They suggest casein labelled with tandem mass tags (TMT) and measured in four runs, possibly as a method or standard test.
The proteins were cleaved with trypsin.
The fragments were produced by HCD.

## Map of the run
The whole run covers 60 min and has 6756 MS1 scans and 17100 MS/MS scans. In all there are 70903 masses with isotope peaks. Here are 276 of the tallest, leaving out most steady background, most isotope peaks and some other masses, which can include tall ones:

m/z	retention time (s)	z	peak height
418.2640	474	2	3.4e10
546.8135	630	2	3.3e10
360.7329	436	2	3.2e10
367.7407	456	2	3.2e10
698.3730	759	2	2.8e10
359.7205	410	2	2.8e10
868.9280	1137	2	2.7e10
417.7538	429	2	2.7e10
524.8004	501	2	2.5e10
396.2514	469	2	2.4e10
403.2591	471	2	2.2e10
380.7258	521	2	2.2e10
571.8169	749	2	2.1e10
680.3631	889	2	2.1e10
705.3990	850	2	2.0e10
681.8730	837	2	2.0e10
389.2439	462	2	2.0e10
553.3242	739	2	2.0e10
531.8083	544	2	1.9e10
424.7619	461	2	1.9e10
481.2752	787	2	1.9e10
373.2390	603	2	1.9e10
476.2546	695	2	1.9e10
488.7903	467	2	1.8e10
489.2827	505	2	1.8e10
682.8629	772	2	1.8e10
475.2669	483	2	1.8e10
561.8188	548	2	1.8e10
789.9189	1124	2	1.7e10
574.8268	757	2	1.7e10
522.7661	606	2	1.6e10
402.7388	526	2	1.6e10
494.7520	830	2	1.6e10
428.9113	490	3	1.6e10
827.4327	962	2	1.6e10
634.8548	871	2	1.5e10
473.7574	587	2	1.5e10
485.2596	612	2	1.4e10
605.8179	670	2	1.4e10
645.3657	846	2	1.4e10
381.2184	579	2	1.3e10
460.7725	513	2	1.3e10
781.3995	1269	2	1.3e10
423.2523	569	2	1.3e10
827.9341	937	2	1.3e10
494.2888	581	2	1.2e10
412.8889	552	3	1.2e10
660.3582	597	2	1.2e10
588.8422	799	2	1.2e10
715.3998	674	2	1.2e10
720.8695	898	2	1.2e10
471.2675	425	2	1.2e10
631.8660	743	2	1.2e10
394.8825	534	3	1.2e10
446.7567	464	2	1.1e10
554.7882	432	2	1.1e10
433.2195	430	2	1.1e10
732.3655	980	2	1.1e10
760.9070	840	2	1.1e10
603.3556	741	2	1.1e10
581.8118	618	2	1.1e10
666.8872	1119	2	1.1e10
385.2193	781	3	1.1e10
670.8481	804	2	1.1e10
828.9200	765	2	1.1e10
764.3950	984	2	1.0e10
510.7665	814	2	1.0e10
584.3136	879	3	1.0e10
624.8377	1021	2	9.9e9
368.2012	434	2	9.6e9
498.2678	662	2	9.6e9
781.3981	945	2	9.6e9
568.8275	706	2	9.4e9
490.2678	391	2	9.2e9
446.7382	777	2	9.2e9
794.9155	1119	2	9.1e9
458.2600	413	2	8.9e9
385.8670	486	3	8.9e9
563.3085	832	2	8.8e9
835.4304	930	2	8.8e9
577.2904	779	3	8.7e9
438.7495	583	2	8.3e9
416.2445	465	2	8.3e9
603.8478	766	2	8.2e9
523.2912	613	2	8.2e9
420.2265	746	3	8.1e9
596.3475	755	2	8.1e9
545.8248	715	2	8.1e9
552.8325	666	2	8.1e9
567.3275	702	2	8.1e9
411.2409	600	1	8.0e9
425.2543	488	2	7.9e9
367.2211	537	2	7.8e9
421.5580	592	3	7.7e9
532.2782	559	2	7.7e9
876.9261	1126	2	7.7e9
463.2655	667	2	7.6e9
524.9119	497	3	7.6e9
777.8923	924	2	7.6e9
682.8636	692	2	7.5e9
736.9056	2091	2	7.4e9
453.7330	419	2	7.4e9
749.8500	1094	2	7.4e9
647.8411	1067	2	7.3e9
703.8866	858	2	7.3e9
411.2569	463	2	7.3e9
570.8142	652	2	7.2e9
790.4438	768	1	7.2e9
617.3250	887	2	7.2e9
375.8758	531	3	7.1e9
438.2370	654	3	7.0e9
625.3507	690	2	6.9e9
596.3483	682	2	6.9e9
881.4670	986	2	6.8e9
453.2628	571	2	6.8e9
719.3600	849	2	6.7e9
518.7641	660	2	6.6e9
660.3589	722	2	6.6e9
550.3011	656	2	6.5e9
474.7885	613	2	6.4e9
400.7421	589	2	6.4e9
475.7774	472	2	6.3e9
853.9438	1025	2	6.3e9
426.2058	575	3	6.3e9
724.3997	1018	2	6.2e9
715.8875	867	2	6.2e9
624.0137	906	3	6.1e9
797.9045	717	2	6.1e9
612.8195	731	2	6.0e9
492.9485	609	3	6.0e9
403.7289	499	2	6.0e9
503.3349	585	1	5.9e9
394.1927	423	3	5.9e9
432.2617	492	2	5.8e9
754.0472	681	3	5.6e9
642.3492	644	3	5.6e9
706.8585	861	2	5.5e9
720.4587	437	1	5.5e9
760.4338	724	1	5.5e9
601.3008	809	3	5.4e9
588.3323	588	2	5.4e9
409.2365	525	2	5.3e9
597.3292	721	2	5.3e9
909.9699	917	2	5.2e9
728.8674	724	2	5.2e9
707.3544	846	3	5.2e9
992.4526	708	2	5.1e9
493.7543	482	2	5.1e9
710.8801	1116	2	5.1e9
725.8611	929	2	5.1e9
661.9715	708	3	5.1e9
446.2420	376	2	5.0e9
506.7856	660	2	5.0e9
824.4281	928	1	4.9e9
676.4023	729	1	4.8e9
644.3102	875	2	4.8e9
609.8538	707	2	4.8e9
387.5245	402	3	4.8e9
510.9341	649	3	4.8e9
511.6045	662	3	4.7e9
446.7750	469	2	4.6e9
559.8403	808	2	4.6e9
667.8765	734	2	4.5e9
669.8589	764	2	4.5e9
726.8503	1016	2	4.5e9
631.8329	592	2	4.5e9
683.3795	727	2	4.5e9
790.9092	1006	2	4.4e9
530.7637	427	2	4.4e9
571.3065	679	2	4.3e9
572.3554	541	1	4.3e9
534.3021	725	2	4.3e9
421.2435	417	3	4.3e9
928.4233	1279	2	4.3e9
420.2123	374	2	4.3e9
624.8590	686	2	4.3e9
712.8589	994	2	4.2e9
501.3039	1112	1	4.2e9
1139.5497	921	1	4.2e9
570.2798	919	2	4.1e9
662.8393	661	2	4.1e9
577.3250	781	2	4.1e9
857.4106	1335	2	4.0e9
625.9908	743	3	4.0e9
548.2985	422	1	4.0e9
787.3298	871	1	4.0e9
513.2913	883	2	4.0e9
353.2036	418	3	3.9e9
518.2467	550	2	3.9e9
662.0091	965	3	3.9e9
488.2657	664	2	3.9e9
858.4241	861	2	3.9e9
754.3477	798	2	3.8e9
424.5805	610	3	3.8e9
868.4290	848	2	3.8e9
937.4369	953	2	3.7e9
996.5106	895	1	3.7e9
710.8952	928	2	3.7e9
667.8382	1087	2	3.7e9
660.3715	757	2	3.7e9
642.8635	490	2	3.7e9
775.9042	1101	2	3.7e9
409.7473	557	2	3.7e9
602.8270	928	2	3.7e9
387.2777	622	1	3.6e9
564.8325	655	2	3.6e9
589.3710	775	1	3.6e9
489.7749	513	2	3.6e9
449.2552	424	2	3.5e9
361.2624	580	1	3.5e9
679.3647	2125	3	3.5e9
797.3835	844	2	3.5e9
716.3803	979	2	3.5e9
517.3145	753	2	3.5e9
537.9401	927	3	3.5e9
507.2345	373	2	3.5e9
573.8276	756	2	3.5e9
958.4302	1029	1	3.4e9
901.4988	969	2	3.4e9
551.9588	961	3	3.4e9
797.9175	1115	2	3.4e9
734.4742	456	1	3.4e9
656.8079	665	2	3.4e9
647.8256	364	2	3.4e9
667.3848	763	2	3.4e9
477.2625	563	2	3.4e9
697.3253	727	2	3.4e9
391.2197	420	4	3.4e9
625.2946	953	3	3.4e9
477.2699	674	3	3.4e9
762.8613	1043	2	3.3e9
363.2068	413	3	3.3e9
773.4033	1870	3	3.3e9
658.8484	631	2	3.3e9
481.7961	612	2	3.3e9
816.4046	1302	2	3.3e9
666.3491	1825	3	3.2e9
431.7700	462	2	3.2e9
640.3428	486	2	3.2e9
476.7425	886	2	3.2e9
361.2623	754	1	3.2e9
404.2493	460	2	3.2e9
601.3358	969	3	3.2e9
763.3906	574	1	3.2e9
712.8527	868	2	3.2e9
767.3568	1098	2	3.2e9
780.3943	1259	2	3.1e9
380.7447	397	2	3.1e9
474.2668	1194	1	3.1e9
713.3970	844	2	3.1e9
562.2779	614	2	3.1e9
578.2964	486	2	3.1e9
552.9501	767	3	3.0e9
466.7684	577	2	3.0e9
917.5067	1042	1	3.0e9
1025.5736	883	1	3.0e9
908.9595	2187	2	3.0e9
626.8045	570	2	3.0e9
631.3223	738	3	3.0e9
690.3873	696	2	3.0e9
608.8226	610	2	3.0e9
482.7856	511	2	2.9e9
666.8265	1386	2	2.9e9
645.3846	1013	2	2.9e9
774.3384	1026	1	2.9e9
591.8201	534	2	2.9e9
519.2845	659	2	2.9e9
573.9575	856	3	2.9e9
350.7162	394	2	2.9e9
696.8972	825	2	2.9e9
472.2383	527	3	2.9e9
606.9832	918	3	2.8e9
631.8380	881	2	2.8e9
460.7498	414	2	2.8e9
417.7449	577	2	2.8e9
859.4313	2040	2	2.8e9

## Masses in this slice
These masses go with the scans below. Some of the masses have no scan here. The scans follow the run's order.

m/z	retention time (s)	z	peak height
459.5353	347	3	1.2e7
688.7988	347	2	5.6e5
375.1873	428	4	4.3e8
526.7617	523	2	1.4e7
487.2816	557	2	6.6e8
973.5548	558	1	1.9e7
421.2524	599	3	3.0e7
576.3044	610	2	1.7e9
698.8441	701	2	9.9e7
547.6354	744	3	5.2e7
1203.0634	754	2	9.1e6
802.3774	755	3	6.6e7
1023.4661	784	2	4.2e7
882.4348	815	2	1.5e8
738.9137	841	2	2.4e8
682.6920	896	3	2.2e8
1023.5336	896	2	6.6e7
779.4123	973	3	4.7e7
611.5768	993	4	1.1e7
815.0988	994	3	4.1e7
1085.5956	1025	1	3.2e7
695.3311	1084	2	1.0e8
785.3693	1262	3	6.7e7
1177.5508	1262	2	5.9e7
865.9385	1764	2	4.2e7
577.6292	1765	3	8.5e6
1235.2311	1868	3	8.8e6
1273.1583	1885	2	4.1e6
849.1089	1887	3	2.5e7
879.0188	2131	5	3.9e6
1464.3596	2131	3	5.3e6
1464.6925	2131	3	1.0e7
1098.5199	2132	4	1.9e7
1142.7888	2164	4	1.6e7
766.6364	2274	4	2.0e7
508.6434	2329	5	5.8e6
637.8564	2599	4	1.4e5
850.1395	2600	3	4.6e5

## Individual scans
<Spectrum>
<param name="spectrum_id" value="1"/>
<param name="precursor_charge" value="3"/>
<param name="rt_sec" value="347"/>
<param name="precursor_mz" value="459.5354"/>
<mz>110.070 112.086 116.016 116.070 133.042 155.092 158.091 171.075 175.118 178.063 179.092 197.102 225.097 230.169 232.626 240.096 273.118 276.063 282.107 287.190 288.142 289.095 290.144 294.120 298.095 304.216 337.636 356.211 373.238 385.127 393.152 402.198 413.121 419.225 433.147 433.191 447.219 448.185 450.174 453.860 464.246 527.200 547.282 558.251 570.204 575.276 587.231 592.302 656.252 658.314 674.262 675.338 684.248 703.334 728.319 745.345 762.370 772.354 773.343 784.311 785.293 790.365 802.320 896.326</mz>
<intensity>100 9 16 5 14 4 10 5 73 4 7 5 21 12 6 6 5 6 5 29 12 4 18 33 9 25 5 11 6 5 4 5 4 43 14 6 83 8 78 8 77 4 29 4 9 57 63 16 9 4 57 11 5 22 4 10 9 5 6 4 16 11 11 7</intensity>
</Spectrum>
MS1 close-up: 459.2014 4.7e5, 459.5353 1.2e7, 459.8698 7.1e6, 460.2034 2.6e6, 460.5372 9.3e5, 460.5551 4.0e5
Putative peptide: (+229.16)-GC(+57.02)QQSHC(+57.02)DR (99%)
Peak identities:
175.118: y1 +R
290.144: y2 +D
450.174: y3 +C(+57.02)
587.231: y4 +H
294.120: y4++
674.262: y5 +S
337.636: y5++
802.320: y6 +Q
287.190: b1 +(+229.16)-G
447.219: b2 +C(+57.02)
575.276: b3 +Q
703.334: b4 +Q
790.365: b5 +S
158.091: y1-NH3
273.118: y2-NH3
433.147: y3-NH3
570.204: y4-NH3
656.252: y5-H2O
784.311: y6-H2O
785.293: y6-NH3
393.152: y6-NH3++
558.251: b3-NH3
772.354: b5-H2O
773.343: b5-NH3
419.225: a2
547.282: a3
675.338: a4
762.370: a5
453.860: parent-NH3+++
197.102: internal SH-CO
225.097: internal SH
276.063: internal C(+57.02)D
289.095: internal C(+57.02)Q
298.095: internal HC(+57.02)
385.127: internal SHC(+57.02)
413.121: internal HC(+57.02)D
110.070: immonium H
112.086: immonium R-NH3
133.042: immonium C(cam)
230.169: cleaved tag

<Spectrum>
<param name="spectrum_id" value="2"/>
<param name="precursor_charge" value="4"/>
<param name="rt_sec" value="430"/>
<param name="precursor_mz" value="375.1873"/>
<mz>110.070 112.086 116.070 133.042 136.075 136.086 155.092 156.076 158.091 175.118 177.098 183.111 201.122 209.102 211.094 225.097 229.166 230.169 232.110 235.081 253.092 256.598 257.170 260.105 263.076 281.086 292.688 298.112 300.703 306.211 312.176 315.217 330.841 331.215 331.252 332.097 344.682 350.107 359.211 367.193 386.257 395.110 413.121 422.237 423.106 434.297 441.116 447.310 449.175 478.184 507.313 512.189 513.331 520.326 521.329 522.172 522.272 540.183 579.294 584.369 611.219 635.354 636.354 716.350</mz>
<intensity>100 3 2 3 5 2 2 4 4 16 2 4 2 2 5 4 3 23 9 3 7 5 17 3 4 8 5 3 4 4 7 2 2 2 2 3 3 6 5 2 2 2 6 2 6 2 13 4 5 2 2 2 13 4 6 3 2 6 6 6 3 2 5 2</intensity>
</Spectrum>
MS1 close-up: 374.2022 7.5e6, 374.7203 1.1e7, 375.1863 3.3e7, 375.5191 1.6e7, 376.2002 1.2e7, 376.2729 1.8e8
Putative peptide: (+229.16)-EYGHQVQDHR (98%)
Peak identities:
175.118: y1 +R
312.176: y2 +H
359.211: b1 +(+229.16)-E
522.272: b2 +Y
579.294: b3 +G
716.350: b4 +H
158.091: y1-NH3
331.215: a1
110.070: immonium H
112.086: immonium R-NH3
136.075: immonium Y
230.169: cleaved tag

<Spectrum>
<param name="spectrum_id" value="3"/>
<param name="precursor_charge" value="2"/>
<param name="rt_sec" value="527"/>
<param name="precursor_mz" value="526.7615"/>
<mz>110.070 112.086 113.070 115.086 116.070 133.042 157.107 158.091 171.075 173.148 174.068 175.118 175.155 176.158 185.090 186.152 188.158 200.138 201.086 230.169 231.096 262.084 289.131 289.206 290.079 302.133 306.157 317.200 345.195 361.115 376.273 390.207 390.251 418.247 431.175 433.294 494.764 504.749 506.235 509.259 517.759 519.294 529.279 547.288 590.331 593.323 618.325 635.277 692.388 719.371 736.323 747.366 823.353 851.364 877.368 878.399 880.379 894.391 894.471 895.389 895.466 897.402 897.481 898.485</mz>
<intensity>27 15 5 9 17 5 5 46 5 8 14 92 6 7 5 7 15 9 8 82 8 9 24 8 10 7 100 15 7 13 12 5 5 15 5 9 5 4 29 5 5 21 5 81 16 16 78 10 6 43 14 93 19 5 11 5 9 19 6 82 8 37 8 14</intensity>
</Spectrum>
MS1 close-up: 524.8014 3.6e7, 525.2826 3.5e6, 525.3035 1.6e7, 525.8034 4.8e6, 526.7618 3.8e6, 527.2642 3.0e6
Putative peptide: (+229.16)-STEAEMR (99%)
Peak identities:
175.118: y1 +R
306.157: y2 +M
506.235: y4 +AE
635.277: y5 +E
736.323: y6 +T
317.200: b1 +(+229.16)-S
418.247: b2 +T
547.288: b3 +E
618.325: b4 +A
747.366: b5 +E
878.399: b6 +M
157.107: y1-H2O
158.091: y1-NH3
289.131: y2-NH3
529.279: b3-H2O
289.206: a1
390.251: a2
519.294: a3
590.331: a4
719.371: a5
517.759: parent-H2O++
201.086: internal EA
231.096: internal TE
302.133: internal TEA
431.175: internal TEAE
112.086: immonium R-NH3
230.169: cleaved tag

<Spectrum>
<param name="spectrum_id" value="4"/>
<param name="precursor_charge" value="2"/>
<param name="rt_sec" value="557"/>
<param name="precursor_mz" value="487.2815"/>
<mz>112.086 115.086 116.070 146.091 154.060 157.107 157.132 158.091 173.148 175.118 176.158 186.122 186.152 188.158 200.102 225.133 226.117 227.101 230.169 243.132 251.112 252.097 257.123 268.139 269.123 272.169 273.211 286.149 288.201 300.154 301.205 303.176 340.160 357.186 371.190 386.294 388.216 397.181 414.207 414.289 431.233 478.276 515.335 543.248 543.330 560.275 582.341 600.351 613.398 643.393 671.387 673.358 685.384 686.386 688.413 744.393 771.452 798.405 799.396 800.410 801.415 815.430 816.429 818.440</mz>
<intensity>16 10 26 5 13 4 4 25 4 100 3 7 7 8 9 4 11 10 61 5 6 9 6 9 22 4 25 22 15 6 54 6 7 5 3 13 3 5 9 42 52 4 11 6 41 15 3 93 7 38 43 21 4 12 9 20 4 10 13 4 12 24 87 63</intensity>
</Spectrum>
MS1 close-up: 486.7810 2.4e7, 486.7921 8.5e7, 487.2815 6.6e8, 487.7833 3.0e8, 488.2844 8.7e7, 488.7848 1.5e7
Putative peptide: (+229.16)-AIEGAQR (99%)
Peak identities:
175.118: y1 +R
303.176: y2 +Q
431.233: y4 +GA
560.275: y5 +E
673.358: y6 +I
301.205: b1 +(+229.16)-A
414.289: b2 +I
543.330: b3 +E
600.351: b4 +G
671.387: b5 +A
157.107: y1-H2O
158.091: y1-NH3
286.149: y2-NH3
357.186: y3-NH3
414.207: y4-NH3
543.248: y5-NH3
582.341: b4-H2O
273.211: a1
386.294: a2
515.335: a3
643.393: a5
478.276: parent-H2O++
200.102: internal AQ
243.132: internal IE
257.123: internal GAQ
300.154: internal IEG
371.190: internal IEGA
112.086: immonium R-NH3
230.169: cleaved tag

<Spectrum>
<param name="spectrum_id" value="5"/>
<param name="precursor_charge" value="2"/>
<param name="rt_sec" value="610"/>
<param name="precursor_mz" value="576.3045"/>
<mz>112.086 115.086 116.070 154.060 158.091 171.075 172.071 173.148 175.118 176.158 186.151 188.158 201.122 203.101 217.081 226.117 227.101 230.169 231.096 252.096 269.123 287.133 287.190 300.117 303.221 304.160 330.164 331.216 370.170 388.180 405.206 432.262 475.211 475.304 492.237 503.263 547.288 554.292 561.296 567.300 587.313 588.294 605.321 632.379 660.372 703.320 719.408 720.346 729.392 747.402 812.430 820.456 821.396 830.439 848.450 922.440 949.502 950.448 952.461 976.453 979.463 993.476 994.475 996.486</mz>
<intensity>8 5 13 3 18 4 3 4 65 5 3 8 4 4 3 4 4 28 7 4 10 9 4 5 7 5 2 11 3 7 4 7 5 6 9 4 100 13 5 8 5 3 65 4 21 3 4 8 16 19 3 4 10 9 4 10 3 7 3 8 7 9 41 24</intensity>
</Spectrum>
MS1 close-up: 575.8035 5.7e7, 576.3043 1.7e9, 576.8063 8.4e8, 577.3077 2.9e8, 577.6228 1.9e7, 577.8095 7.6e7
Putative peptide: (+229.16)-TTDISTER (99%)
Peak identities:
175.118: y1 +R
304.160: y2 +E
405.206: y3 +T
492.237: y4 +S
605.321: y5 +I
720.346: y6 +D
821.396: y7 +T
331.216: b1 +(+229.16)-T
432.262: b2 +T
547.288: b3 +D
660.372: b4 +I
747.402: b5 +S
848.450: b6 +T
158.091: y1-NH3
287.133: y2-NH3
388.180: y3-NH3
475.211: y4-NH3
587.313: y5-H2O
588.294: y5-NH3
703.320: y6-NH3
729.392: b5-H2O
830.439: b6-H2O
303.221: a1
632.379: a4
719.408: a5
820.456: a6
567.300: parent-H2O++
201.122: internal IS
203.101: internal TE-CO
217.081: internal TD
231.096: internal TE
330.164: internal TDI
112.086: immonium R-NH3
230.169: cleaved tag

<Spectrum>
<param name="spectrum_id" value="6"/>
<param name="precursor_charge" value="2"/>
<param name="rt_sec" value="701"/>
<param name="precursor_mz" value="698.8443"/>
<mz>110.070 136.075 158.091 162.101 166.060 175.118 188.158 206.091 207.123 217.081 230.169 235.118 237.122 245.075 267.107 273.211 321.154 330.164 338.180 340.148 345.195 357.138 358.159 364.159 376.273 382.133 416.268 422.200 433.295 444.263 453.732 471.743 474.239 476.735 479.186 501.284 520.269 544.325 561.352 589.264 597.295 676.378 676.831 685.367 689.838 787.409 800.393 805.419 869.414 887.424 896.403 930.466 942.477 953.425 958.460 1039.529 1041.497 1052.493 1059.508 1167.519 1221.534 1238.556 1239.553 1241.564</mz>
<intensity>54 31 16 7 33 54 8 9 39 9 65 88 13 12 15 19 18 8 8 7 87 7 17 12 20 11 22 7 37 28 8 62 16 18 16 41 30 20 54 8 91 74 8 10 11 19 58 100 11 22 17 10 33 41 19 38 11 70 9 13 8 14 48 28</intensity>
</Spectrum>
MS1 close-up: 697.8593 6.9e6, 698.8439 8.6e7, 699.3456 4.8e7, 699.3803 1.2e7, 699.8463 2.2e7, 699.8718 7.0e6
Putative peptide: (+229.16)-DVGPSDSATYR (99%)
Peak identities:
175.118: y1 +R
338.180: y2 +Y
597.295: y5 +SAT
896.403: y8 +PSD
953.425: y9 +G
1052.493: y10 +V
345.195: b1 +(+229.16)-D
444.263: b2 +V
501.284: b3 +G
685.367: b5 +PS
800.393: b6 +D
887.424: b7 +S
958.460: b8 +A
1059.508: b9 +T
158.091: y1-NH3
321.154: y2-NH3
422.200: y3-NH3
869.414: b7-H2O
1041.497: b9-H2O
416.268: a2
930.466: a8
689.838: parent-H2O++
357.138: internal GPSD
136.075: immonium Y
230.169: cleaved tag

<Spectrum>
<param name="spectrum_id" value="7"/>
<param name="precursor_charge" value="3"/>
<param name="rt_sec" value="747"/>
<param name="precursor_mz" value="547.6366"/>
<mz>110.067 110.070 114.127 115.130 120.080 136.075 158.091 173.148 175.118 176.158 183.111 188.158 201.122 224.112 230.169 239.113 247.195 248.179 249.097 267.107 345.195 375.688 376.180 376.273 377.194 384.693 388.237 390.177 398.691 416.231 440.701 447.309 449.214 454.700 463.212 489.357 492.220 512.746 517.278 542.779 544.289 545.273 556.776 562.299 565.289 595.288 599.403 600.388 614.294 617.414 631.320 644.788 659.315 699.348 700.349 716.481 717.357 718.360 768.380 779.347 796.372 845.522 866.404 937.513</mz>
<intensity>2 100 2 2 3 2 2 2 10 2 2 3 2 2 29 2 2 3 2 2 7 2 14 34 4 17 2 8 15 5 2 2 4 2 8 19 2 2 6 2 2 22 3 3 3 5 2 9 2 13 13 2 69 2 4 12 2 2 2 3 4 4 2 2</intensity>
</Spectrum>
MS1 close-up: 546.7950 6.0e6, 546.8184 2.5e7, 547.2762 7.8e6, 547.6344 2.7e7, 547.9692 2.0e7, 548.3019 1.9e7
Putative peptide: (+229.16)-DAENHEVQLK(+229.16) (99%)
Peak identities:
376.273: y1 +K(+229.16)
489.357: y2 +L
617.414: y3 +Q
716.481: y4 +V
845.522: y5 +E
345.195: b1 +(+229.16)-D
416.231: b2 +A
545.273: b3 +E
659.315: b4 +N
796.372: b5 +H
398.691: b5++
463.212: b6++ +E
512.746: b7++ +V
599.403: y3-H2O
600.388: y3-NH3
779.347: b5-NH3
390.177: b5-NH3++
454.700: b6-NH3++
388.237: a2
517.278: a3
631.320: a4
768.380: a5
239.113: internal HE-CO
249.097: internal HE-H2O
267.107: internal HE
110.070: immonium H
230.169: cleaved tag

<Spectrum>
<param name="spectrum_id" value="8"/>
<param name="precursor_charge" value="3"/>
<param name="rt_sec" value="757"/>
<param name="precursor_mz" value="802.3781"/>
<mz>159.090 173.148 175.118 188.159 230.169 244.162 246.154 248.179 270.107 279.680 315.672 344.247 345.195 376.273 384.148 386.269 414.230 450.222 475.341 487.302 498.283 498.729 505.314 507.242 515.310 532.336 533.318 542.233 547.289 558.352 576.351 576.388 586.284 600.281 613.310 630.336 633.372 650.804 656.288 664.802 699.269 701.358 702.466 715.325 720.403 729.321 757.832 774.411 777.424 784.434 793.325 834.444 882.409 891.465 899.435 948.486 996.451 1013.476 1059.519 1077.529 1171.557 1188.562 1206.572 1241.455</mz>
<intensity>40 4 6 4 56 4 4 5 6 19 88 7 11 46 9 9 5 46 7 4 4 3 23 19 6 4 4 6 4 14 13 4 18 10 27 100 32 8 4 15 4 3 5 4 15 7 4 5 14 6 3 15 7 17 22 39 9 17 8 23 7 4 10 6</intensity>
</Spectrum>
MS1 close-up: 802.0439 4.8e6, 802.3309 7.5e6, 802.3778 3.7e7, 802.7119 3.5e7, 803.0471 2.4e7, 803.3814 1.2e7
Putative peptide: (+229.16)-REDPGDNWEEGGGGSGAEK(+229.16) (99%)
Peak identities:
376.273: y1 +K(+229.16)
505.314: y2 +E
576.351: y3 +A
633.372: y4 +G
720.403: y5 +S
777.424: y6 +G
834.444: y7 +G
891.465: y8 +G
948.486: y9 +G
1077.529: y10 +E
1206.572: y11 +E
386.269: b1 +(+229.16)-R
515.310: b2 +E
630.336: b3 +D
315.672: b3++
899.435: b6 +PGD
450.222: b6++
1013.476: b7 +N
507.242: b7++
600.281: b8++ +W
664.802: b9++ +E
729.321: b10++ +E
757.832: b11++ +G
487.302: y2-H2O
1059.519: y10-H2O
1188.562: y11-H2O
498.283: b2-NH3
613.310: b3-NH3
882.409: b6-NH3
996.451: b7-NH3
498.729: b7-NH3++
656.288: b9-NH3++
270.107: internal DPG
384.148: internal PGDN
699.269: internal PGDNWE
159.090: immonium W
230.169: cleaved tag

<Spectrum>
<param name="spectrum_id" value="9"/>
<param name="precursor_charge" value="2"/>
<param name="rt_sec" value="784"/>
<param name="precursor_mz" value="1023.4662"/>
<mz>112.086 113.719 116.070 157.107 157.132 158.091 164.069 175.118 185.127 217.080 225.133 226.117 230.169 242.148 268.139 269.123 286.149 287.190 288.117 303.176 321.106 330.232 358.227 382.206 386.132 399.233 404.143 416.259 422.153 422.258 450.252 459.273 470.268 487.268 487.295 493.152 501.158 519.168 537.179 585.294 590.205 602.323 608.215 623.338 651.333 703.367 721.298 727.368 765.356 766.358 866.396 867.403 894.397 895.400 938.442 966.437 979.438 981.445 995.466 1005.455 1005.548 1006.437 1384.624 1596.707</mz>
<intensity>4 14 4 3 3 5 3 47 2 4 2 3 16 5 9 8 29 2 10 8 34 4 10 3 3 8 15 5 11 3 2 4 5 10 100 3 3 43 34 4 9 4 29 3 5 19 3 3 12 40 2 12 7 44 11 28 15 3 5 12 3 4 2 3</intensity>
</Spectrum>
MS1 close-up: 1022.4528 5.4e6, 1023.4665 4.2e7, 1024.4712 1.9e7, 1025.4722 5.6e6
Putative peptide: no reliable match

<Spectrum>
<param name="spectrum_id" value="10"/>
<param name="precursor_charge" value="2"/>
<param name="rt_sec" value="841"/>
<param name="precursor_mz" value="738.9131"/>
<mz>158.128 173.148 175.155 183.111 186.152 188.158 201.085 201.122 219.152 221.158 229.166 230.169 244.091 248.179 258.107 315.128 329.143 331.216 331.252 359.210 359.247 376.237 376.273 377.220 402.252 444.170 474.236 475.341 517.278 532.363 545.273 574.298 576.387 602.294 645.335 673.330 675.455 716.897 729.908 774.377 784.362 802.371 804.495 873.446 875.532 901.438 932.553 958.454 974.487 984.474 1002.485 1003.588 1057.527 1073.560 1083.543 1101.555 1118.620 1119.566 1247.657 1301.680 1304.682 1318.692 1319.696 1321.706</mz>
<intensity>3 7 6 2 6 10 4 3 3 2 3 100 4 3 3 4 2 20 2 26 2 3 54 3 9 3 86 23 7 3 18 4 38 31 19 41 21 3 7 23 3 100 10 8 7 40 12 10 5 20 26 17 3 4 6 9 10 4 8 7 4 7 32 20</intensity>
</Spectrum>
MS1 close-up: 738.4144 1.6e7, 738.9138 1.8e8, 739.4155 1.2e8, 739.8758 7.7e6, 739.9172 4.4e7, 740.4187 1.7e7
Putative peptide: (+229.16)-EDAGAEVTVK(+229.16) (99%)
Peak identities:
376.273: y1 +K(+229.16)
475.341: y2 +V
576.387: y3 +T
675.455: y4 +V
804.495: y5 +E
875.532: y6 +A
932.553: y7 +G
1003.588: y8 +A
1118.620: y9 +D
359.210: b1 +(+229.16)-E
474.236: b2 +D
545.273: b3 +A
602.294: b4 +G
673.330: b5 +A
802.371: b6 +E
901.438: b7 +V
1002.485: b8 +T
1101.555: b9 +V
359.247: y1-NH3
784.362: b6-H2O
984.474: b8-H2O
1083.543: b9-H2O
331.216: a1
517.278: a3
574.298: a4
645.335: a5
774.377: a6
873.446: a7
974.487: a8
1073.560: a9
729.908: parent-H2O++
183.111: internal VT-H2O
201.085: internal AE
201.122: internal VT
244.091: internal DAG
258.107: internal GAE
315.128: internal DAGA
329.143: internal AGAE
230.169: cleaved tag

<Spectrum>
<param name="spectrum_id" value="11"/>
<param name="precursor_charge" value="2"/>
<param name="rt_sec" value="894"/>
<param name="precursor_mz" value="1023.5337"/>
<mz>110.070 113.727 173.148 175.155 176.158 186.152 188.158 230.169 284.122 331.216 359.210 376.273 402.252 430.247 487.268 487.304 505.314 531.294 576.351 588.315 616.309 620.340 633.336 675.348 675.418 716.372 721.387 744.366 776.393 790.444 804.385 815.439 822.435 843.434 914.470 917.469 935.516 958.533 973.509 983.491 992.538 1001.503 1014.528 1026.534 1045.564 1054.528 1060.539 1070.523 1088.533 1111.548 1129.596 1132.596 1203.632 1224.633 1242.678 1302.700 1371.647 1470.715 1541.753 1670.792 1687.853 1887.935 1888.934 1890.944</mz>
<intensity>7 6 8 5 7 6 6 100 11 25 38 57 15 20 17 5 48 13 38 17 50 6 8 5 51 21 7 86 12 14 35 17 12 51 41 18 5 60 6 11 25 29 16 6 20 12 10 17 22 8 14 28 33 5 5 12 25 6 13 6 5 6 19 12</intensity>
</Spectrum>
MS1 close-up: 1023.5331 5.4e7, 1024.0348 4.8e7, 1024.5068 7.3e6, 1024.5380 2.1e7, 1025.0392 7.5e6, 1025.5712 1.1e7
Putative peptide: (+229.16)-EAGEQVASSPADVAEK(+229.16) (99%)
Peak identities:
376.273: y1 +K(+229.16)
505.314: y2 +E
576.351: y3 +A
675.418: y4 +V
790.444: y5 +D
958.533: y7 +PA
1045.564: y8 +S
1132.596: y9 +S
1203.632: y10 +A
1302.700: y11 +V
1687.853: y15
359.210: b1 +(+229.16)-E
430.247: b2 +A
487.268: b3 +G
616.309: b4 +E
744.366: b5 +Q
843.434: b6 +V
914.470: b7 +A
1001.503: b8 +S
1088.533: b9 +S
1371.647: b12 +PAD
1470.715: b13 +V
1541.753: b14 +A
1670.792: b15 +E
487.304: y2-H2O
983.491: b8-H2O
1070.523: b9-H2O
331.216: a1
402.252: a2
588.315: a4
716.372: a5
815.439: a6
973.509: a8
1060.539: a9
1014.528: parent-H2O++
284.122: internal PAD
230.169: cleaved tag

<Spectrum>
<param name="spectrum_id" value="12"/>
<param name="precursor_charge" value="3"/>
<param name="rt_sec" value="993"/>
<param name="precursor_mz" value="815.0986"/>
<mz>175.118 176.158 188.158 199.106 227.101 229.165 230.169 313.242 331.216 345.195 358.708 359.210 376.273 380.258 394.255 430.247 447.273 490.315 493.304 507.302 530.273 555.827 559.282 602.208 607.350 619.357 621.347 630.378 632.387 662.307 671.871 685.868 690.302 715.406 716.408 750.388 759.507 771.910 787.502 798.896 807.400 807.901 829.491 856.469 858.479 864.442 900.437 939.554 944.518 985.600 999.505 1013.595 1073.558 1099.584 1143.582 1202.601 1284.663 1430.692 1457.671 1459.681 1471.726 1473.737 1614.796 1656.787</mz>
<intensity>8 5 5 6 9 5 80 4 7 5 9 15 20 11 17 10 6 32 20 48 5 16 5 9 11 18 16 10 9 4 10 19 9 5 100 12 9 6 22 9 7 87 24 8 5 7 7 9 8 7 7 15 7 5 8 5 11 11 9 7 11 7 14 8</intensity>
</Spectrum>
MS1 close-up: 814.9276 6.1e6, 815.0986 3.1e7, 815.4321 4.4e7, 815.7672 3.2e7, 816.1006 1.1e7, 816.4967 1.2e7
Putative peptide: (+229.16)-EAK(+229.16)PEPMEEDLPENK(+229.16) (99%)
Peak identities:
376.273: y1 +K(+229.16)
490.315: y2 +N
619.357: y3 +E
716.408: y4 +P
358.708: y4++
829.491: y5 +L
944.518: y6 +D
1073.558: y7 +E
1202.601: y8 +E
1430.692: y10 +PM
1656.787: y12 +PE
359.210: b1 +(+229.16)-E
430.247: b2 +A
787.502: b3 +K(+229.16)
394.255: b3++
1013.595: b5 +PE
507.302: b5++
555.827: b6++ +P
621.347: b7++ +M
685.868: b8++ +E
750.388: b9++ +E
1614.796: b10 +D
807.901: b10++
864.442: b11++ +L
798.896: b10-H2O++
331.216: a1
759.507: a3
985.600: a5
199.106: internal PE-CO
227.101: internal PE
602.208: internal PMEED
230.169: cleaved tag

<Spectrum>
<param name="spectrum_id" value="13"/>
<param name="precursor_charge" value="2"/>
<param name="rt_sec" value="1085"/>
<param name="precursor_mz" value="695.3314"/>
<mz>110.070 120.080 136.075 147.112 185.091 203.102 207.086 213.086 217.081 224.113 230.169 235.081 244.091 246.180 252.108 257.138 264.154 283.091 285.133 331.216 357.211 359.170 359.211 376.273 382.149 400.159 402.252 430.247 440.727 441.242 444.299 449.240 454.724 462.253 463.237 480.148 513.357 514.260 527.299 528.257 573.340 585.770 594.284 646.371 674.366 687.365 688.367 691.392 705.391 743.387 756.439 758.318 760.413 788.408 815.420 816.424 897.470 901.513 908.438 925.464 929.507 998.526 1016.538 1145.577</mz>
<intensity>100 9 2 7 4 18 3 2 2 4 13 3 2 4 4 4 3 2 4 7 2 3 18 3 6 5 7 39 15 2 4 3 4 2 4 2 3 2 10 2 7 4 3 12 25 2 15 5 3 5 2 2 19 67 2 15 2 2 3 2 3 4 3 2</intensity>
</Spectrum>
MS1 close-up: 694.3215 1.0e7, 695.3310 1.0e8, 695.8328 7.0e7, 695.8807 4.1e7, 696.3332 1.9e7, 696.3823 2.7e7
Putative peptide: (+229.16)-EAPFNHFDPS (98%)
Peak identities:
203.102: y2 +PS
359.211: b1 +(+229.16)-E
430.247: b2 +A
527.299: b3 +P
674.366: b4 +F
788.408: b5 +N
925.464: b6 +H
463.237: b6++
594.284: b8++ +FD
185.091: y2-H2O
908.438: b6-NH3
454.724: b6-NH3++
528.257: b7-NH3++
585.770: b8-NH3++
331.216: a1
402.252: a2
646.371: a4
760.413: a5
897.470: a6
213.086: internal DP
224.113: internal NH-CO
252.108: internal NH
257.138: internal HF-CO
285.133: internal HF
359.170: internal PFN
400.159: internal HFD
758.318: internal PFNHFD
110.070: immonium H
120.080: immonium F
230.169: cleaved tag

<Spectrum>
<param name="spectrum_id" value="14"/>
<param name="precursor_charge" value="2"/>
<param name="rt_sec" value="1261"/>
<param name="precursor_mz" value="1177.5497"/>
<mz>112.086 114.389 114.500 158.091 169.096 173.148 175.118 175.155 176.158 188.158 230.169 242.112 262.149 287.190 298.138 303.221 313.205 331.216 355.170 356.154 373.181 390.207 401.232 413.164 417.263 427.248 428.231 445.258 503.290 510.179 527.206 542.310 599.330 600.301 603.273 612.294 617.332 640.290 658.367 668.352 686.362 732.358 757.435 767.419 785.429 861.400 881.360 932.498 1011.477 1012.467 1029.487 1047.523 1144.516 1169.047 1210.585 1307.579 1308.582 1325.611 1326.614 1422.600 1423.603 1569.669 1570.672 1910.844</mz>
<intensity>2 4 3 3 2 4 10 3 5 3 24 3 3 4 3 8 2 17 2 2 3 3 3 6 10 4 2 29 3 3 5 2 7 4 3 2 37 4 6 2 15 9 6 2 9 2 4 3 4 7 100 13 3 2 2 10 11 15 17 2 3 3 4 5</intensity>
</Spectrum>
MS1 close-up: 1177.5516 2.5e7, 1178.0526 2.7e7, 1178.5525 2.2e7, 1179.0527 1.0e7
Putative peptide: (+229.16)-TNPGSVFDYDPAEDNIQSR (99%)
Peak identities:
175.118: y1 +R
262.149: y2 +S
390.207: y3 +Q
503.290: y4 +I
617.332: y5 +N
732.358: y6 +D
861.400: y7 +E
1029.487: y9 +PA
1144.516: y10 +D
1307.579: y11 +Y
1422.600: y12 +D
1569.669: y13 +F
331.216: b1 +(+229.16)-T
445.258: b2 +N
542.310: b3 +P
599.330: b4 +G
686.362: b5 +S
785.429: b6 +V
932.498: b7 +F
1047.523: b8 +D
1210.585: b9 +Y
1325.611: b10 +D
158.091: y1-NH3
373.181: y3-NH3
600.301: y5-NH3
1011.477: y9-H2O
1012.467: y9-NH3
427.248: b2-H2O
428.231: b2-NH3
668.352: b5-H2O
767.419: b6-H2O
1308.582: b10-NH3
303.221: a1
417.263: a2
658.367: a5
757.435: a6
1169.047: parent-NH3++
169.096: internal PA
242.112: internal PGS
298.138: internal PAE
356.154: internal NPGS
413.164: internal DPAE
527.206: internal PAEDN
603.273: internal PGSVFD
640.290: internal PAEDNI
112.086: immonium R-NH3
230.169: cleaved tag
1326.614: b10 isotope
1423.603: y12 isotope
1570.672: y13 isotope

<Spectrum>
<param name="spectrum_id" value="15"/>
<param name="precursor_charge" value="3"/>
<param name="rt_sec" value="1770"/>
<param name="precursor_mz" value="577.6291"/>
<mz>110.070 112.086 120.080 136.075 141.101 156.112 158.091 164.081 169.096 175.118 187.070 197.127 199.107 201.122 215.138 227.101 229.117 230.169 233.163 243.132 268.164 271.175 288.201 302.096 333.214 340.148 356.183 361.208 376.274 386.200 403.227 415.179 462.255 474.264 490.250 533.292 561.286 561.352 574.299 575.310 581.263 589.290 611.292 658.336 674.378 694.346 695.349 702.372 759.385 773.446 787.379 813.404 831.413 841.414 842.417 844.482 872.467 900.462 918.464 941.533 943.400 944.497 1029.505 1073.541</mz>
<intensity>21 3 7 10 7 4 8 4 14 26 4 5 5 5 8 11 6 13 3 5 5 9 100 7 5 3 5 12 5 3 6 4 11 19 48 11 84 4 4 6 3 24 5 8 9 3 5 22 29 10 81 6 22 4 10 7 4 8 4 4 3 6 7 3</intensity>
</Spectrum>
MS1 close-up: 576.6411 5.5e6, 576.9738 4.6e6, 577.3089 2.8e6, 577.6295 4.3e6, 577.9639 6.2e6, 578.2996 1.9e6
Putative peptide: (+229.16)-MEAPEIELDADLR (99%)
Peak identities:
175.118: y1 +R
288.201: y2 +L
403.227: y3 +D
474.264: y4 +A
589.290: y5 +D
702.372: y6 +L
831.413: y7 +E
944.497: y8 +I
1073.541: y9 +E
361.208: b1 +(+229.16)-M
490.250: b2 +E
561.286: b3 +A
658.336: b4 +P
787.379: b5 +E
900.462: b6 +I
1029.505: b7 +E
158.091: y1-NH3
271.175: y2-NH3
386.200: y3-NH3
813.404: y7-H2O
333.214: a1
462.255: a2
533.292: a3
759.385: a5
872.467: a6
141.101: internal AP-CO
169.096: internal AP
187.070: internal DA
199.107: internal PE-CO
201.122: internal LD-CO
215.138: internal EI-CO
227.101: internal PE
229.117: internal LD
243.132: internal EI
302.096: internal DAD
415.179: internal LDAD
112.086: immonium R-NH3
230.169: cleaved tag

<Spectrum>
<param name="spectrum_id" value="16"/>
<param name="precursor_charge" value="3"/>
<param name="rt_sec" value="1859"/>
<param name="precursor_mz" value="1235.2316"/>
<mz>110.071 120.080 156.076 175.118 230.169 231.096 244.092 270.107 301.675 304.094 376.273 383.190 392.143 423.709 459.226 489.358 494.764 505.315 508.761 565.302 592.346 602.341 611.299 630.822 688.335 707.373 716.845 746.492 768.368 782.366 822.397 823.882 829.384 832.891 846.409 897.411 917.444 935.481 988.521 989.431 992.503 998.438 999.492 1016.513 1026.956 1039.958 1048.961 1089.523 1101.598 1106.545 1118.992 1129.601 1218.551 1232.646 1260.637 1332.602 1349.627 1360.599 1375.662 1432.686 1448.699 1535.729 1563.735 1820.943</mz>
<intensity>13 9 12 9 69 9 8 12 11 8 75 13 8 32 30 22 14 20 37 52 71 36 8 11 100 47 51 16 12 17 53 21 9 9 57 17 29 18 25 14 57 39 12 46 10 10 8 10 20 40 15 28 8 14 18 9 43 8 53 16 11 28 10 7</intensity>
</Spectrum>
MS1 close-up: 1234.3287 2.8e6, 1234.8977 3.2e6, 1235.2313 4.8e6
Putative peptide: (+229.16)-RTDEDAVLMDGMTESDTASVNENGLDDSEK(+229.16) selected as M+1 (90%)
Peak identities:
376.273: y1 +K(+229.16)
505.315: y2 +E
592.346: y3 +S
707.373: y4 +D
822.397: y5 +D
935.481: y6 +L
992.503: y7 +G
1106.545: y8 +N
1349.627: y10 +NE
1448.699: y11 +V
1535.729: y12 +S
768.368: y12++
602.341: b3 +(+229.16)-RTD
301.675: b3++
846.409: b5 +ED
423.709: b5++
917.444: b6 +A
459.226: b6++
1016.513: b7 +V
508.761: b7++
1129.601: b8 +L
565.302: b8++
1260.637: b9 +M
630.822: b9++
1375.662: b10 +D
688.335: b10++
1432.686: b11 +G
716.845: b11++
1563.735: b12 +M
782.366: b12++
832.891: b13++ +T
897.411: b14++ +E
998.438: b16++ +SD
1048.961: b17++ +T
1089.523: y8-NH3
1218.551: y9-NH3
1332.602: y10-NH3
829.384: b5-NH3
999.492: b7-NH3
823.882: b13-H2O++
989.431: b16-H2O++
1039.958: b17-H2O++
1118.992: b19-H2O++
988.521: a7
1101.598: a8
1232.646: a9
231.096: internal TE
244.092: internal NE
304.094: internal MDG
230.169: cleaved tag

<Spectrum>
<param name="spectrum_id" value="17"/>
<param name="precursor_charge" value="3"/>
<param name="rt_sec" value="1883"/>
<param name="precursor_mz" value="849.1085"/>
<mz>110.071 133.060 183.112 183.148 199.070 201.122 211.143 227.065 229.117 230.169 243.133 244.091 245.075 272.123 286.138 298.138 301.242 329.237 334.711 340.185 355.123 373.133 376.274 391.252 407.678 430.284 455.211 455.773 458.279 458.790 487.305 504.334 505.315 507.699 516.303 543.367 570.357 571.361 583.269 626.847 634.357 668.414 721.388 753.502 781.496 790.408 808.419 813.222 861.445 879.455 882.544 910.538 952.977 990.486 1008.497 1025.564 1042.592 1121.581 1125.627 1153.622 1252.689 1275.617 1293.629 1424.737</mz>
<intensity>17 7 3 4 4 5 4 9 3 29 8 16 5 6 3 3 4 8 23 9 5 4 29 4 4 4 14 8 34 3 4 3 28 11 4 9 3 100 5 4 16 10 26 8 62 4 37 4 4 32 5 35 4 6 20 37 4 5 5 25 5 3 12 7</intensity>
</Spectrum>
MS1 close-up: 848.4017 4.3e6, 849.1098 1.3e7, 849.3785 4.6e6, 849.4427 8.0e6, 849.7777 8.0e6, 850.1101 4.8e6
Putative peptide: (+229.16)-VELPLEDQVGDLEASSEEK(+229.16) (99%)
Peak identities:
376.274: y1 +K(+229.16)
505.315: y2 +E
634.357: y3 +E
721.388: y4 +S
808.419: y5 +S
879.455: y6 +A
1008.497: y7 +E
1121.581: y8 +L
1293.629: y10 +GD
329.237: b1 +(+229.16)-V
458.279: b2 +E
571.361: b3 +L
668.414: b4 +P
781.496: b5 +L
910.538: b6 +E
1025.564: b7 +D
1153.622: b8 +Q
1252.689: b9 +V
1424.737: b11 +GD
487.305: y2-H2O
790.408: y5-H2O
861.445: y6-H2O
990.486: y7-H2O
1275.617: y10-H2O
301.242: a1
430.284: a2
543.367: a3
753.502: a5
882.544: a6
1125.627: a8
183.148: internal LP-CO
201.122: internal DL-CO
211.143: internal LP
227.065: internal ED-H2O
229.117: internal DL
243.133: internal EL
244.091: internal DQ
245.075: internal ED
272.123: internal VGD
286.138: internal GDL
340.185: internal ELP
355.123: internal EDQ-H2O
373.133: internal EDQ
455.211: internal PLED
583.269: internal PLEDQ
230.169: cleaved tag

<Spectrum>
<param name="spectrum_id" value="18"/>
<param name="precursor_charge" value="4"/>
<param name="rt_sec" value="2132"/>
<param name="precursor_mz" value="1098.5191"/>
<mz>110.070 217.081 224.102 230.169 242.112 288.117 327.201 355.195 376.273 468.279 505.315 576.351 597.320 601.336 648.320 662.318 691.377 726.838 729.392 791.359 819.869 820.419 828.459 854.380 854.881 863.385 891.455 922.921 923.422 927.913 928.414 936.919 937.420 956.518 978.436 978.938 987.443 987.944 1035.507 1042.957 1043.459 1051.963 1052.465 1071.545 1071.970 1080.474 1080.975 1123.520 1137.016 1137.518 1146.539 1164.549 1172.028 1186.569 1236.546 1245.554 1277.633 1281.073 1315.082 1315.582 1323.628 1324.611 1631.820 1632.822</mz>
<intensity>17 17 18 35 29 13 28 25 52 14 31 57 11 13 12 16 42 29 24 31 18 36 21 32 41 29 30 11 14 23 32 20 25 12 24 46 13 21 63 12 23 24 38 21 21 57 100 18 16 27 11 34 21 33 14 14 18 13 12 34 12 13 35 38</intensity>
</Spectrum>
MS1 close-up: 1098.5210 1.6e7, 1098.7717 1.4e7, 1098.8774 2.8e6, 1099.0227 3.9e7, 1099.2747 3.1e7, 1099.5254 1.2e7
Putative peptide: (+229.16)-LEEQVQDDHEEGSFTEGLSEASLPSGLLEGSAEDAEK(+229.16) (99%)
Peak identities:
376.273: y1 +K(+229.16)
505.315: y2 +E
576.351: y3 +A
691.377: y4 +D
820.419: y5 +E
891.455: y6 +A
1035.507: y8 +GS
1164.549: y9 +E
1277.633: y10 +L
1631.820: y14
601.336: b3 +(+229.16)-LEE
729.392: b4 +Q
828.459: b5 +V
956.518: b6 +Q
1071.545: b7 +D
1186.569: b8 +D
1323.628: b9 +H
662.318: b9++
726.838: b10++ +E
791.359: b11++ +E
819.869: b12++ +G
863.385: b13++ +S
936.919: b14++ +F
987.443: b15++ +T
1051.963: b16++ +E
1080.474: b17++ +G
1137.016: b18++ +L
1146.539: y9-H2O
854.380: b13-H2O++
927.913: b14-H2O++
928.414: b14-NH3++
978.436: b15-H2O++
978.938: b15-NH3++
1042.957: b16-H2O++
1043.459: b16-NH3++
1071.970: b17-NH3++
1172.028: b19-NH3++
1236.546: b20-NH3++
1315.082: b22-H2O++
1315.582: b22-NH3++
217.081: internal SE
224.102: internal PSG-H2O
242.112: internal PSG
288.117: internal TEG
355.195: internal LPSG
468.279: internal PSGLL
597.320: internal PSGLLE
110.070: immonium H
230.169: cleaved tag
854.881: b13-H2O++ isotope
937.420: b14++ isotope
987.944: b15++ isotope
1052.465: b16++ isotope
1080.975: b17++ isotope
1137.518: b18++ isotope
1632.822: y14 isotope

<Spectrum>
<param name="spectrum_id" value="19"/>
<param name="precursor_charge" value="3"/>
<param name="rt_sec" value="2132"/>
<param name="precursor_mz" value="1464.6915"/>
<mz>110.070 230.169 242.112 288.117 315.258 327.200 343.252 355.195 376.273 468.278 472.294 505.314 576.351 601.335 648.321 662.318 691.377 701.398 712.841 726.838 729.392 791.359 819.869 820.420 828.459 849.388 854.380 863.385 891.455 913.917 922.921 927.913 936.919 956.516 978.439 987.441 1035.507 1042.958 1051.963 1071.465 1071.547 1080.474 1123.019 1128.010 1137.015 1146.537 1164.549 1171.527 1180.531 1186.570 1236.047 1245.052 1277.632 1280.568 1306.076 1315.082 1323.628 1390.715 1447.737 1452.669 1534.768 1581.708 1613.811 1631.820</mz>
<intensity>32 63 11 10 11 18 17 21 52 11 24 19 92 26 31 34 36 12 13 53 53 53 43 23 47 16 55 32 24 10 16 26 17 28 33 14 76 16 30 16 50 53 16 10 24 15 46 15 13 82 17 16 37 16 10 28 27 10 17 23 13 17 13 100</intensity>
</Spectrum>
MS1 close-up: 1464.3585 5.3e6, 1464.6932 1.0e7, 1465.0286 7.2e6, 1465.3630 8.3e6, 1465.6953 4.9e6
Putative peptide: (+229.16)-LEEQVQDDHEEGSFTEGLSEASLPSGLLEGSAEDAEK(+229.16) selected as M+1 (99%)
Peak identities:
376.273: y1 +K(+229.16)
505.314: y2 +E
576.351: y3 +A
691.377: y4 +D
820.420: y5 +E
891.455: y6 +A
1035.507: y8 +GS
1164.549: y9 +E
1277.632: y10 +L
1390.715: y11 +L
1447.737: y12 +G
1534.768: y13 +S
1631.820: y14 +P
343.252: b1 +(+229.16)-L
472.294: b2 +E
601.335: b3 +E
729.392: b4 +Q
828.459: b5 +V
956.516: b6 +Q
1071.547: b7 +D
1186.570: b8 +D
1323.628: b9 +H
662.318: b9++
1452.669: b10 +E
726.838: b10++
1581.708: b11 +E
791.359: b11++
819.869: b12++ +G
863.385: b13++ +S
936.919: b14++ +F
987.441: b15++ +T
1051.963: b16++ +E
1080.474: b17++ +G
1137.015: b18++ +L
1180.531: b19++ +S
1245.052: b20++ +E
1280.568: b21++ +A
1146.537: y9-H2O
1613.811: y14-H2O
854.380: b13-H2O++
927.913: b14-H2O++
978.439: b15-H2O++
1042.958: b16-H2O++
1071.465: b17-H2O++
1128.010: b18-H2O++
1171.527: b19-H2O++
1236.047: b20-H2O++
1315.082: b22-H2O++
315.258: a1
701.398: a4
242.112: internal PSG
288.117: internal TEG
355.195: internal LPSG
468.278: internal PSGLL
110.070: immonium H
230.169: cleaved tag

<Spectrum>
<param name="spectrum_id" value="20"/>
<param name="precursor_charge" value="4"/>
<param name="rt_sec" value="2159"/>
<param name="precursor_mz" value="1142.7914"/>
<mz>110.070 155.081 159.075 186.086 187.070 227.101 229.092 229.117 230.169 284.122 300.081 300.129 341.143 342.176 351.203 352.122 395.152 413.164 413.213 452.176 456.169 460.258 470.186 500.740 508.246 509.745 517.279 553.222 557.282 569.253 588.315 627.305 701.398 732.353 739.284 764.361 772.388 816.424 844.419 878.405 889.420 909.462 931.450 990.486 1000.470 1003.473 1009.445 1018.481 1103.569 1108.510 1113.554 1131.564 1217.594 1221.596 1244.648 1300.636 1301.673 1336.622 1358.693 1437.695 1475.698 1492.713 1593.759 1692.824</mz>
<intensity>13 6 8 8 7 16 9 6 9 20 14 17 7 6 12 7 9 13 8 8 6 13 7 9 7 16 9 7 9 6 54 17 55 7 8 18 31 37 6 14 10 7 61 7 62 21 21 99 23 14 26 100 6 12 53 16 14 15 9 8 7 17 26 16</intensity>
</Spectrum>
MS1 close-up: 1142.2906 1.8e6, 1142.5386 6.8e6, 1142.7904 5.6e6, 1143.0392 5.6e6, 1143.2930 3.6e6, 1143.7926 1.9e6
Putative peptide: no peptide assigned

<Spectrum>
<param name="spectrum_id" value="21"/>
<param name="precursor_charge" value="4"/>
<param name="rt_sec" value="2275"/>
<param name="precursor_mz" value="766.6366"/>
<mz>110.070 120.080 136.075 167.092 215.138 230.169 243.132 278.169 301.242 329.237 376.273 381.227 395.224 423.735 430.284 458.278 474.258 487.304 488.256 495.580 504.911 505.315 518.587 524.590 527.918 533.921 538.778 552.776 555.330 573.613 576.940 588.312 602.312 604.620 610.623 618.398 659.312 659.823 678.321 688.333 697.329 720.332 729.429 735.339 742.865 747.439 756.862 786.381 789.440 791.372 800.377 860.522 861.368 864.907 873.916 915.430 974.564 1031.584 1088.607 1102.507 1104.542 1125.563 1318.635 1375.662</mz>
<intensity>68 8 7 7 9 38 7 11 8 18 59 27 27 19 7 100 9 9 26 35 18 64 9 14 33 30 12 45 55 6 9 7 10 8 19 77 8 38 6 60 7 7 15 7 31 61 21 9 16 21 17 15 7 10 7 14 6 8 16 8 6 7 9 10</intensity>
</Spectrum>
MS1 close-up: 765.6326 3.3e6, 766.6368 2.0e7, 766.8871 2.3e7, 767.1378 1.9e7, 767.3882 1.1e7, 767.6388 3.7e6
Putative peptide: (+229.16)-VEPPHGEEVDGHSFTQGGNLELEK(+229.16) (99%)
Peak identities:
376.273: y1 +K(+229.16)
505.315: y2 +E
618.398: y3 +L
747.439: y4 +E
860.522: y5 +L
974.564: y6 +N
1031.584: y7 +G
1088.607: y8 +G
329.237: b1 +(+229.16)-V
458.278: b2 +E
555.330: b3 +P
789.440: b5 +PH
395.224: b5++
423.735: b6++ +G
488.256: b7++ +E
1104.542: b8 +E
552.776: b8++
602.312: b9++ +V
1318.635: b10 +D
659.823: b10++
1375.662: b11 +G
688.333: b11++
756.862: b12++ +H
504.911: b12+++
800.377: b13++ +S
533.921: b13+++
873.916: b14++ +F
659.312: b16+++ +TQ
678.321: b17+++ +G
697.329: b18+++ +G
1102.507: b19++ +N
735.339: b19+++
487.304: y2-H2O
729.429: y4-H2O
791.372: b13-H2O++
864.907: b14-H2O++
915.430: b15-H2O++
301.242: a1
430.284: a2
215.138: internal LE-CO
243.132: internal LE
110.070: immonium H
120.080: immonium F
230.169: cleaved tag

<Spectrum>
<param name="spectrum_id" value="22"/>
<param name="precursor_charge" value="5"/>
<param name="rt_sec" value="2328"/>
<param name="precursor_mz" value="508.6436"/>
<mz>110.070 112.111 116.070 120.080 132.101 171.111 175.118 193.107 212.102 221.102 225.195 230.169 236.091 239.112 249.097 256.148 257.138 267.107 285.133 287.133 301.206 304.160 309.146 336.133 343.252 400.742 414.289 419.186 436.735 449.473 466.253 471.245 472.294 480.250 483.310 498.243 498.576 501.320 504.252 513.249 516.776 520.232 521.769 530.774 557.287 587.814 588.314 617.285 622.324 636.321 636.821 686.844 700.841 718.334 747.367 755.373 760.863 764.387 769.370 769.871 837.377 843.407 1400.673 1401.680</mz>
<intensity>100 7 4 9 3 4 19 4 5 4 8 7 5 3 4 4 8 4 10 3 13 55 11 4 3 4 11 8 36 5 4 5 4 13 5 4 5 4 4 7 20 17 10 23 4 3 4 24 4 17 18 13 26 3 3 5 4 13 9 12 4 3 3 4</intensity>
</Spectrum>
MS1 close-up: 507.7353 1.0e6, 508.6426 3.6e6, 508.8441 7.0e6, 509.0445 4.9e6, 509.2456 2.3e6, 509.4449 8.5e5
Putative peptide: (+229.16)-LEREDSTPNEHFHTPTDER (99%)
Peak identities:
175.118: y1 +R
304.160: y2 +E
419.186: y3 +D
520.232: y4 +T
617.285: y5 +P
309.146: y5++
718.334: y6 +T
343.252: b1 +(+229.16)-L
472.294: b2 +E
436.735: b5++ +RED
480.250: b6++ +S
530.774: b7++ +T
636.321: b9++ +PN
1400.673: b10 +E
700.841: b10++
769.370: b11++ +H
513.249: b11+++
287.133: y2-NH3
837.377: y7-H2O
471.245: b6-H2O++
521.769: b7-H2O++
760.863: b11-NH3++
212.102: internal PN
221.102: internal HT-H2O
239.112: internal HT
249.097: internal EH-H2O
257.138: internal HF-CO
267.107: internal EH
285.133: internal HF
110.070: immonium H
120.080: immonium F
230.169: cleaved tag
636.821: b9++ isotope
769.871: b11++ isotope
1401.680: b10 isotope

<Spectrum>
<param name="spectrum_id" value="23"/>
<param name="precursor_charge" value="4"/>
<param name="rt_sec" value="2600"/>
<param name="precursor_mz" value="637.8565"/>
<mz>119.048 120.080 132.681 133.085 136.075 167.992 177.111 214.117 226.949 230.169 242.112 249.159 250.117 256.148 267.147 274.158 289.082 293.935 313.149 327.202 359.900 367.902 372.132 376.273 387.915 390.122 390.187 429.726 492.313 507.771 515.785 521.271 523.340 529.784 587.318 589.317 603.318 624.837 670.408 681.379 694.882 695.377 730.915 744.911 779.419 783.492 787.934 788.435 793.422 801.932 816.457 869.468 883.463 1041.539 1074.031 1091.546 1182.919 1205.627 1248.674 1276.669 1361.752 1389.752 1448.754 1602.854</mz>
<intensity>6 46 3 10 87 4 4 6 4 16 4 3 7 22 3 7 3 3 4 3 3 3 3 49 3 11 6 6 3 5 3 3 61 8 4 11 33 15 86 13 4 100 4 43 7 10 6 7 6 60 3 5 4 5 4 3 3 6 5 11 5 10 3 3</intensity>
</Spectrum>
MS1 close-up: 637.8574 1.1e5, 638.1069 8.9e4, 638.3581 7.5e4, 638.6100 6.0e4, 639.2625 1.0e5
Putative peptide: (+229.16)-ELDRDTVFALVNYIFFK(+229.16) (99%)
Peak identities:
376.273: y1 +K(+229.16)
523.340: y2 +F
670.408: y3 +F
783.492: y4 +I
587.318: b3 +(+229.16)-ELD
429.726: b5++ +RD
529.784: b7++ +TV
1205.627: b8 +F
603.318: b8++
1276.669: b9 +A
1389.752: b10 +L
695.377: b10++
744.911: b11++ +V
1602.854: b12 +N
801.932: b12++
883.463: b13++ +Y
1041.539: b7-NH3
521.271: b7-NH3++
793.422: b12-NH3++
1248.674: a9
1361.752: a10
214.117: internal VN
327.202: internal LVN
120.080: immonium F
136.075: immonium Y
230.169: cleaved tag

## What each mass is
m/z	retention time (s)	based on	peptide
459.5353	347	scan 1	(+229.16)-GC(+57.02)QQSHC(+57.02)DR
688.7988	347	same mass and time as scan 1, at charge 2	(+229.16)-GC(+57.02)QQSHC(+57.02)DR
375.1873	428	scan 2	(+229.16)-EYGHQVQDHR
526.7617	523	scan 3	(+229.16)-STEAEMR
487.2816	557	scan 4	(+229.16)-AIEGAQR
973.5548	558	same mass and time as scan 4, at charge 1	(+229.16)-AIEGAQR
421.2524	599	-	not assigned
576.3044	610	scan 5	(+229.16)-TTDISTER
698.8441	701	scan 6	(+229.16)-DVGPSDSATYR
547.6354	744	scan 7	(+229.16)-DAENHEVQLK(+229.16)
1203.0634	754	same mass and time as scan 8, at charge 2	(+229.16)-REDPGDNWEEGGGGSGAEK(+229.16)
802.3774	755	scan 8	(+229.16)-REDPGDNWEEGGGGSGAEK(+229.16)
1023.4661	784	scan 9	not assigned
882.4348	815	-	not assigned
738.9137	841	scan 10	(+229.16)-EDAGAEVTVK(+229.16)
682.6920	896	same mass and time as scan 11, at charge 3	(+229.16)-EAGEQVASSPADVAEK(+229.16)
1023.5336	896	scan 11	(+229.16)-EAGEQVASSPADVAEK(+229.16)
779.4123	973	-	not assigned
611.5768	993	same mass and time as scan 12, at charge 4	(+229.16)-EAK(+229.16)PEPMEEDLPENK(+229.16)
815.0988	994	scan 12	(+229.16)-EAK(+229.16)PEPMEEDLPENK(+229.16)
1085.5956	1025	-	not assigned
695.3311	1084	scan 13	(+229.16)-EAPFNHFDPS
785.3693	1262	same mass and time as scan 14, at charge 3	(+229.16)-TNPGSVFDYDPAEDNIQSR
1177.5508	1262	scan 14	(+229.16)-TNPGSVFDYDPAEDNIQSR
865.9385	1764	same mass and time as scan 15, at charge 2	(+229.16)-MEAPEIELDADLR
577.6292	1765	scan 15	(+229.16)-MEAPEIELDADLR
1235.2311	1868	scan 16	(+229.16)-RTDEDAVLMDGMTESDTASVNENGLDDSEK(+229.16) selected as M+1
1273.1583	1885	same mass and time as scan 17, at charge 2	(+229.16)-VELPLEDQVGDLEASSEEK(+229.16)
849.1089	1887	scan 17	(+229.16)-VELPLEDQVGDLEASSEEK(+229.16)
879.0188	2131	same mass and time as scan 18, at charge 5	(+229.16)-LEEQVQDDHEEGSFTEGLSEASLPSGLLEGSAEDAEK(+229.16)
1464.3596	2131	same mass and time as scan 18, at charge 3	(+229.16)-LEEQVQDDHEEGSFTEGLSEASLPSGLLEGSAEDAEK(+229.16)
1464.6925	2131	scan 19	(+229.16)-LEEQVQDDHEEGSFTEGLSEASLPSGLLEGSAEDAEK(+229.16) selected as M+1
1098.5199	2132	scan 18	(+229.16)-LEEQVQDDHEEGSFTEGLSEASLPSGLLEGSAEDAEK(+229.16)
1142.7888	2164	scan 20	not assigned
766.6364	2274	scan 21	(+229.16)-VEPPHGEEVDGHSFTQGGNLELEK(+229.16)
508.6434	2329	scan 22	(+229.16)-LEREDSTPNEHFHTPTDER
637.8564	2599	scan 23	(+229.16)-ELDRDTVFALVNYIFFK(+229.16)
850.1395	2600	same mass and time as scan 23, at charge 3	(+229.16)-ELDRDTVFALVNYIFFK(+229.16)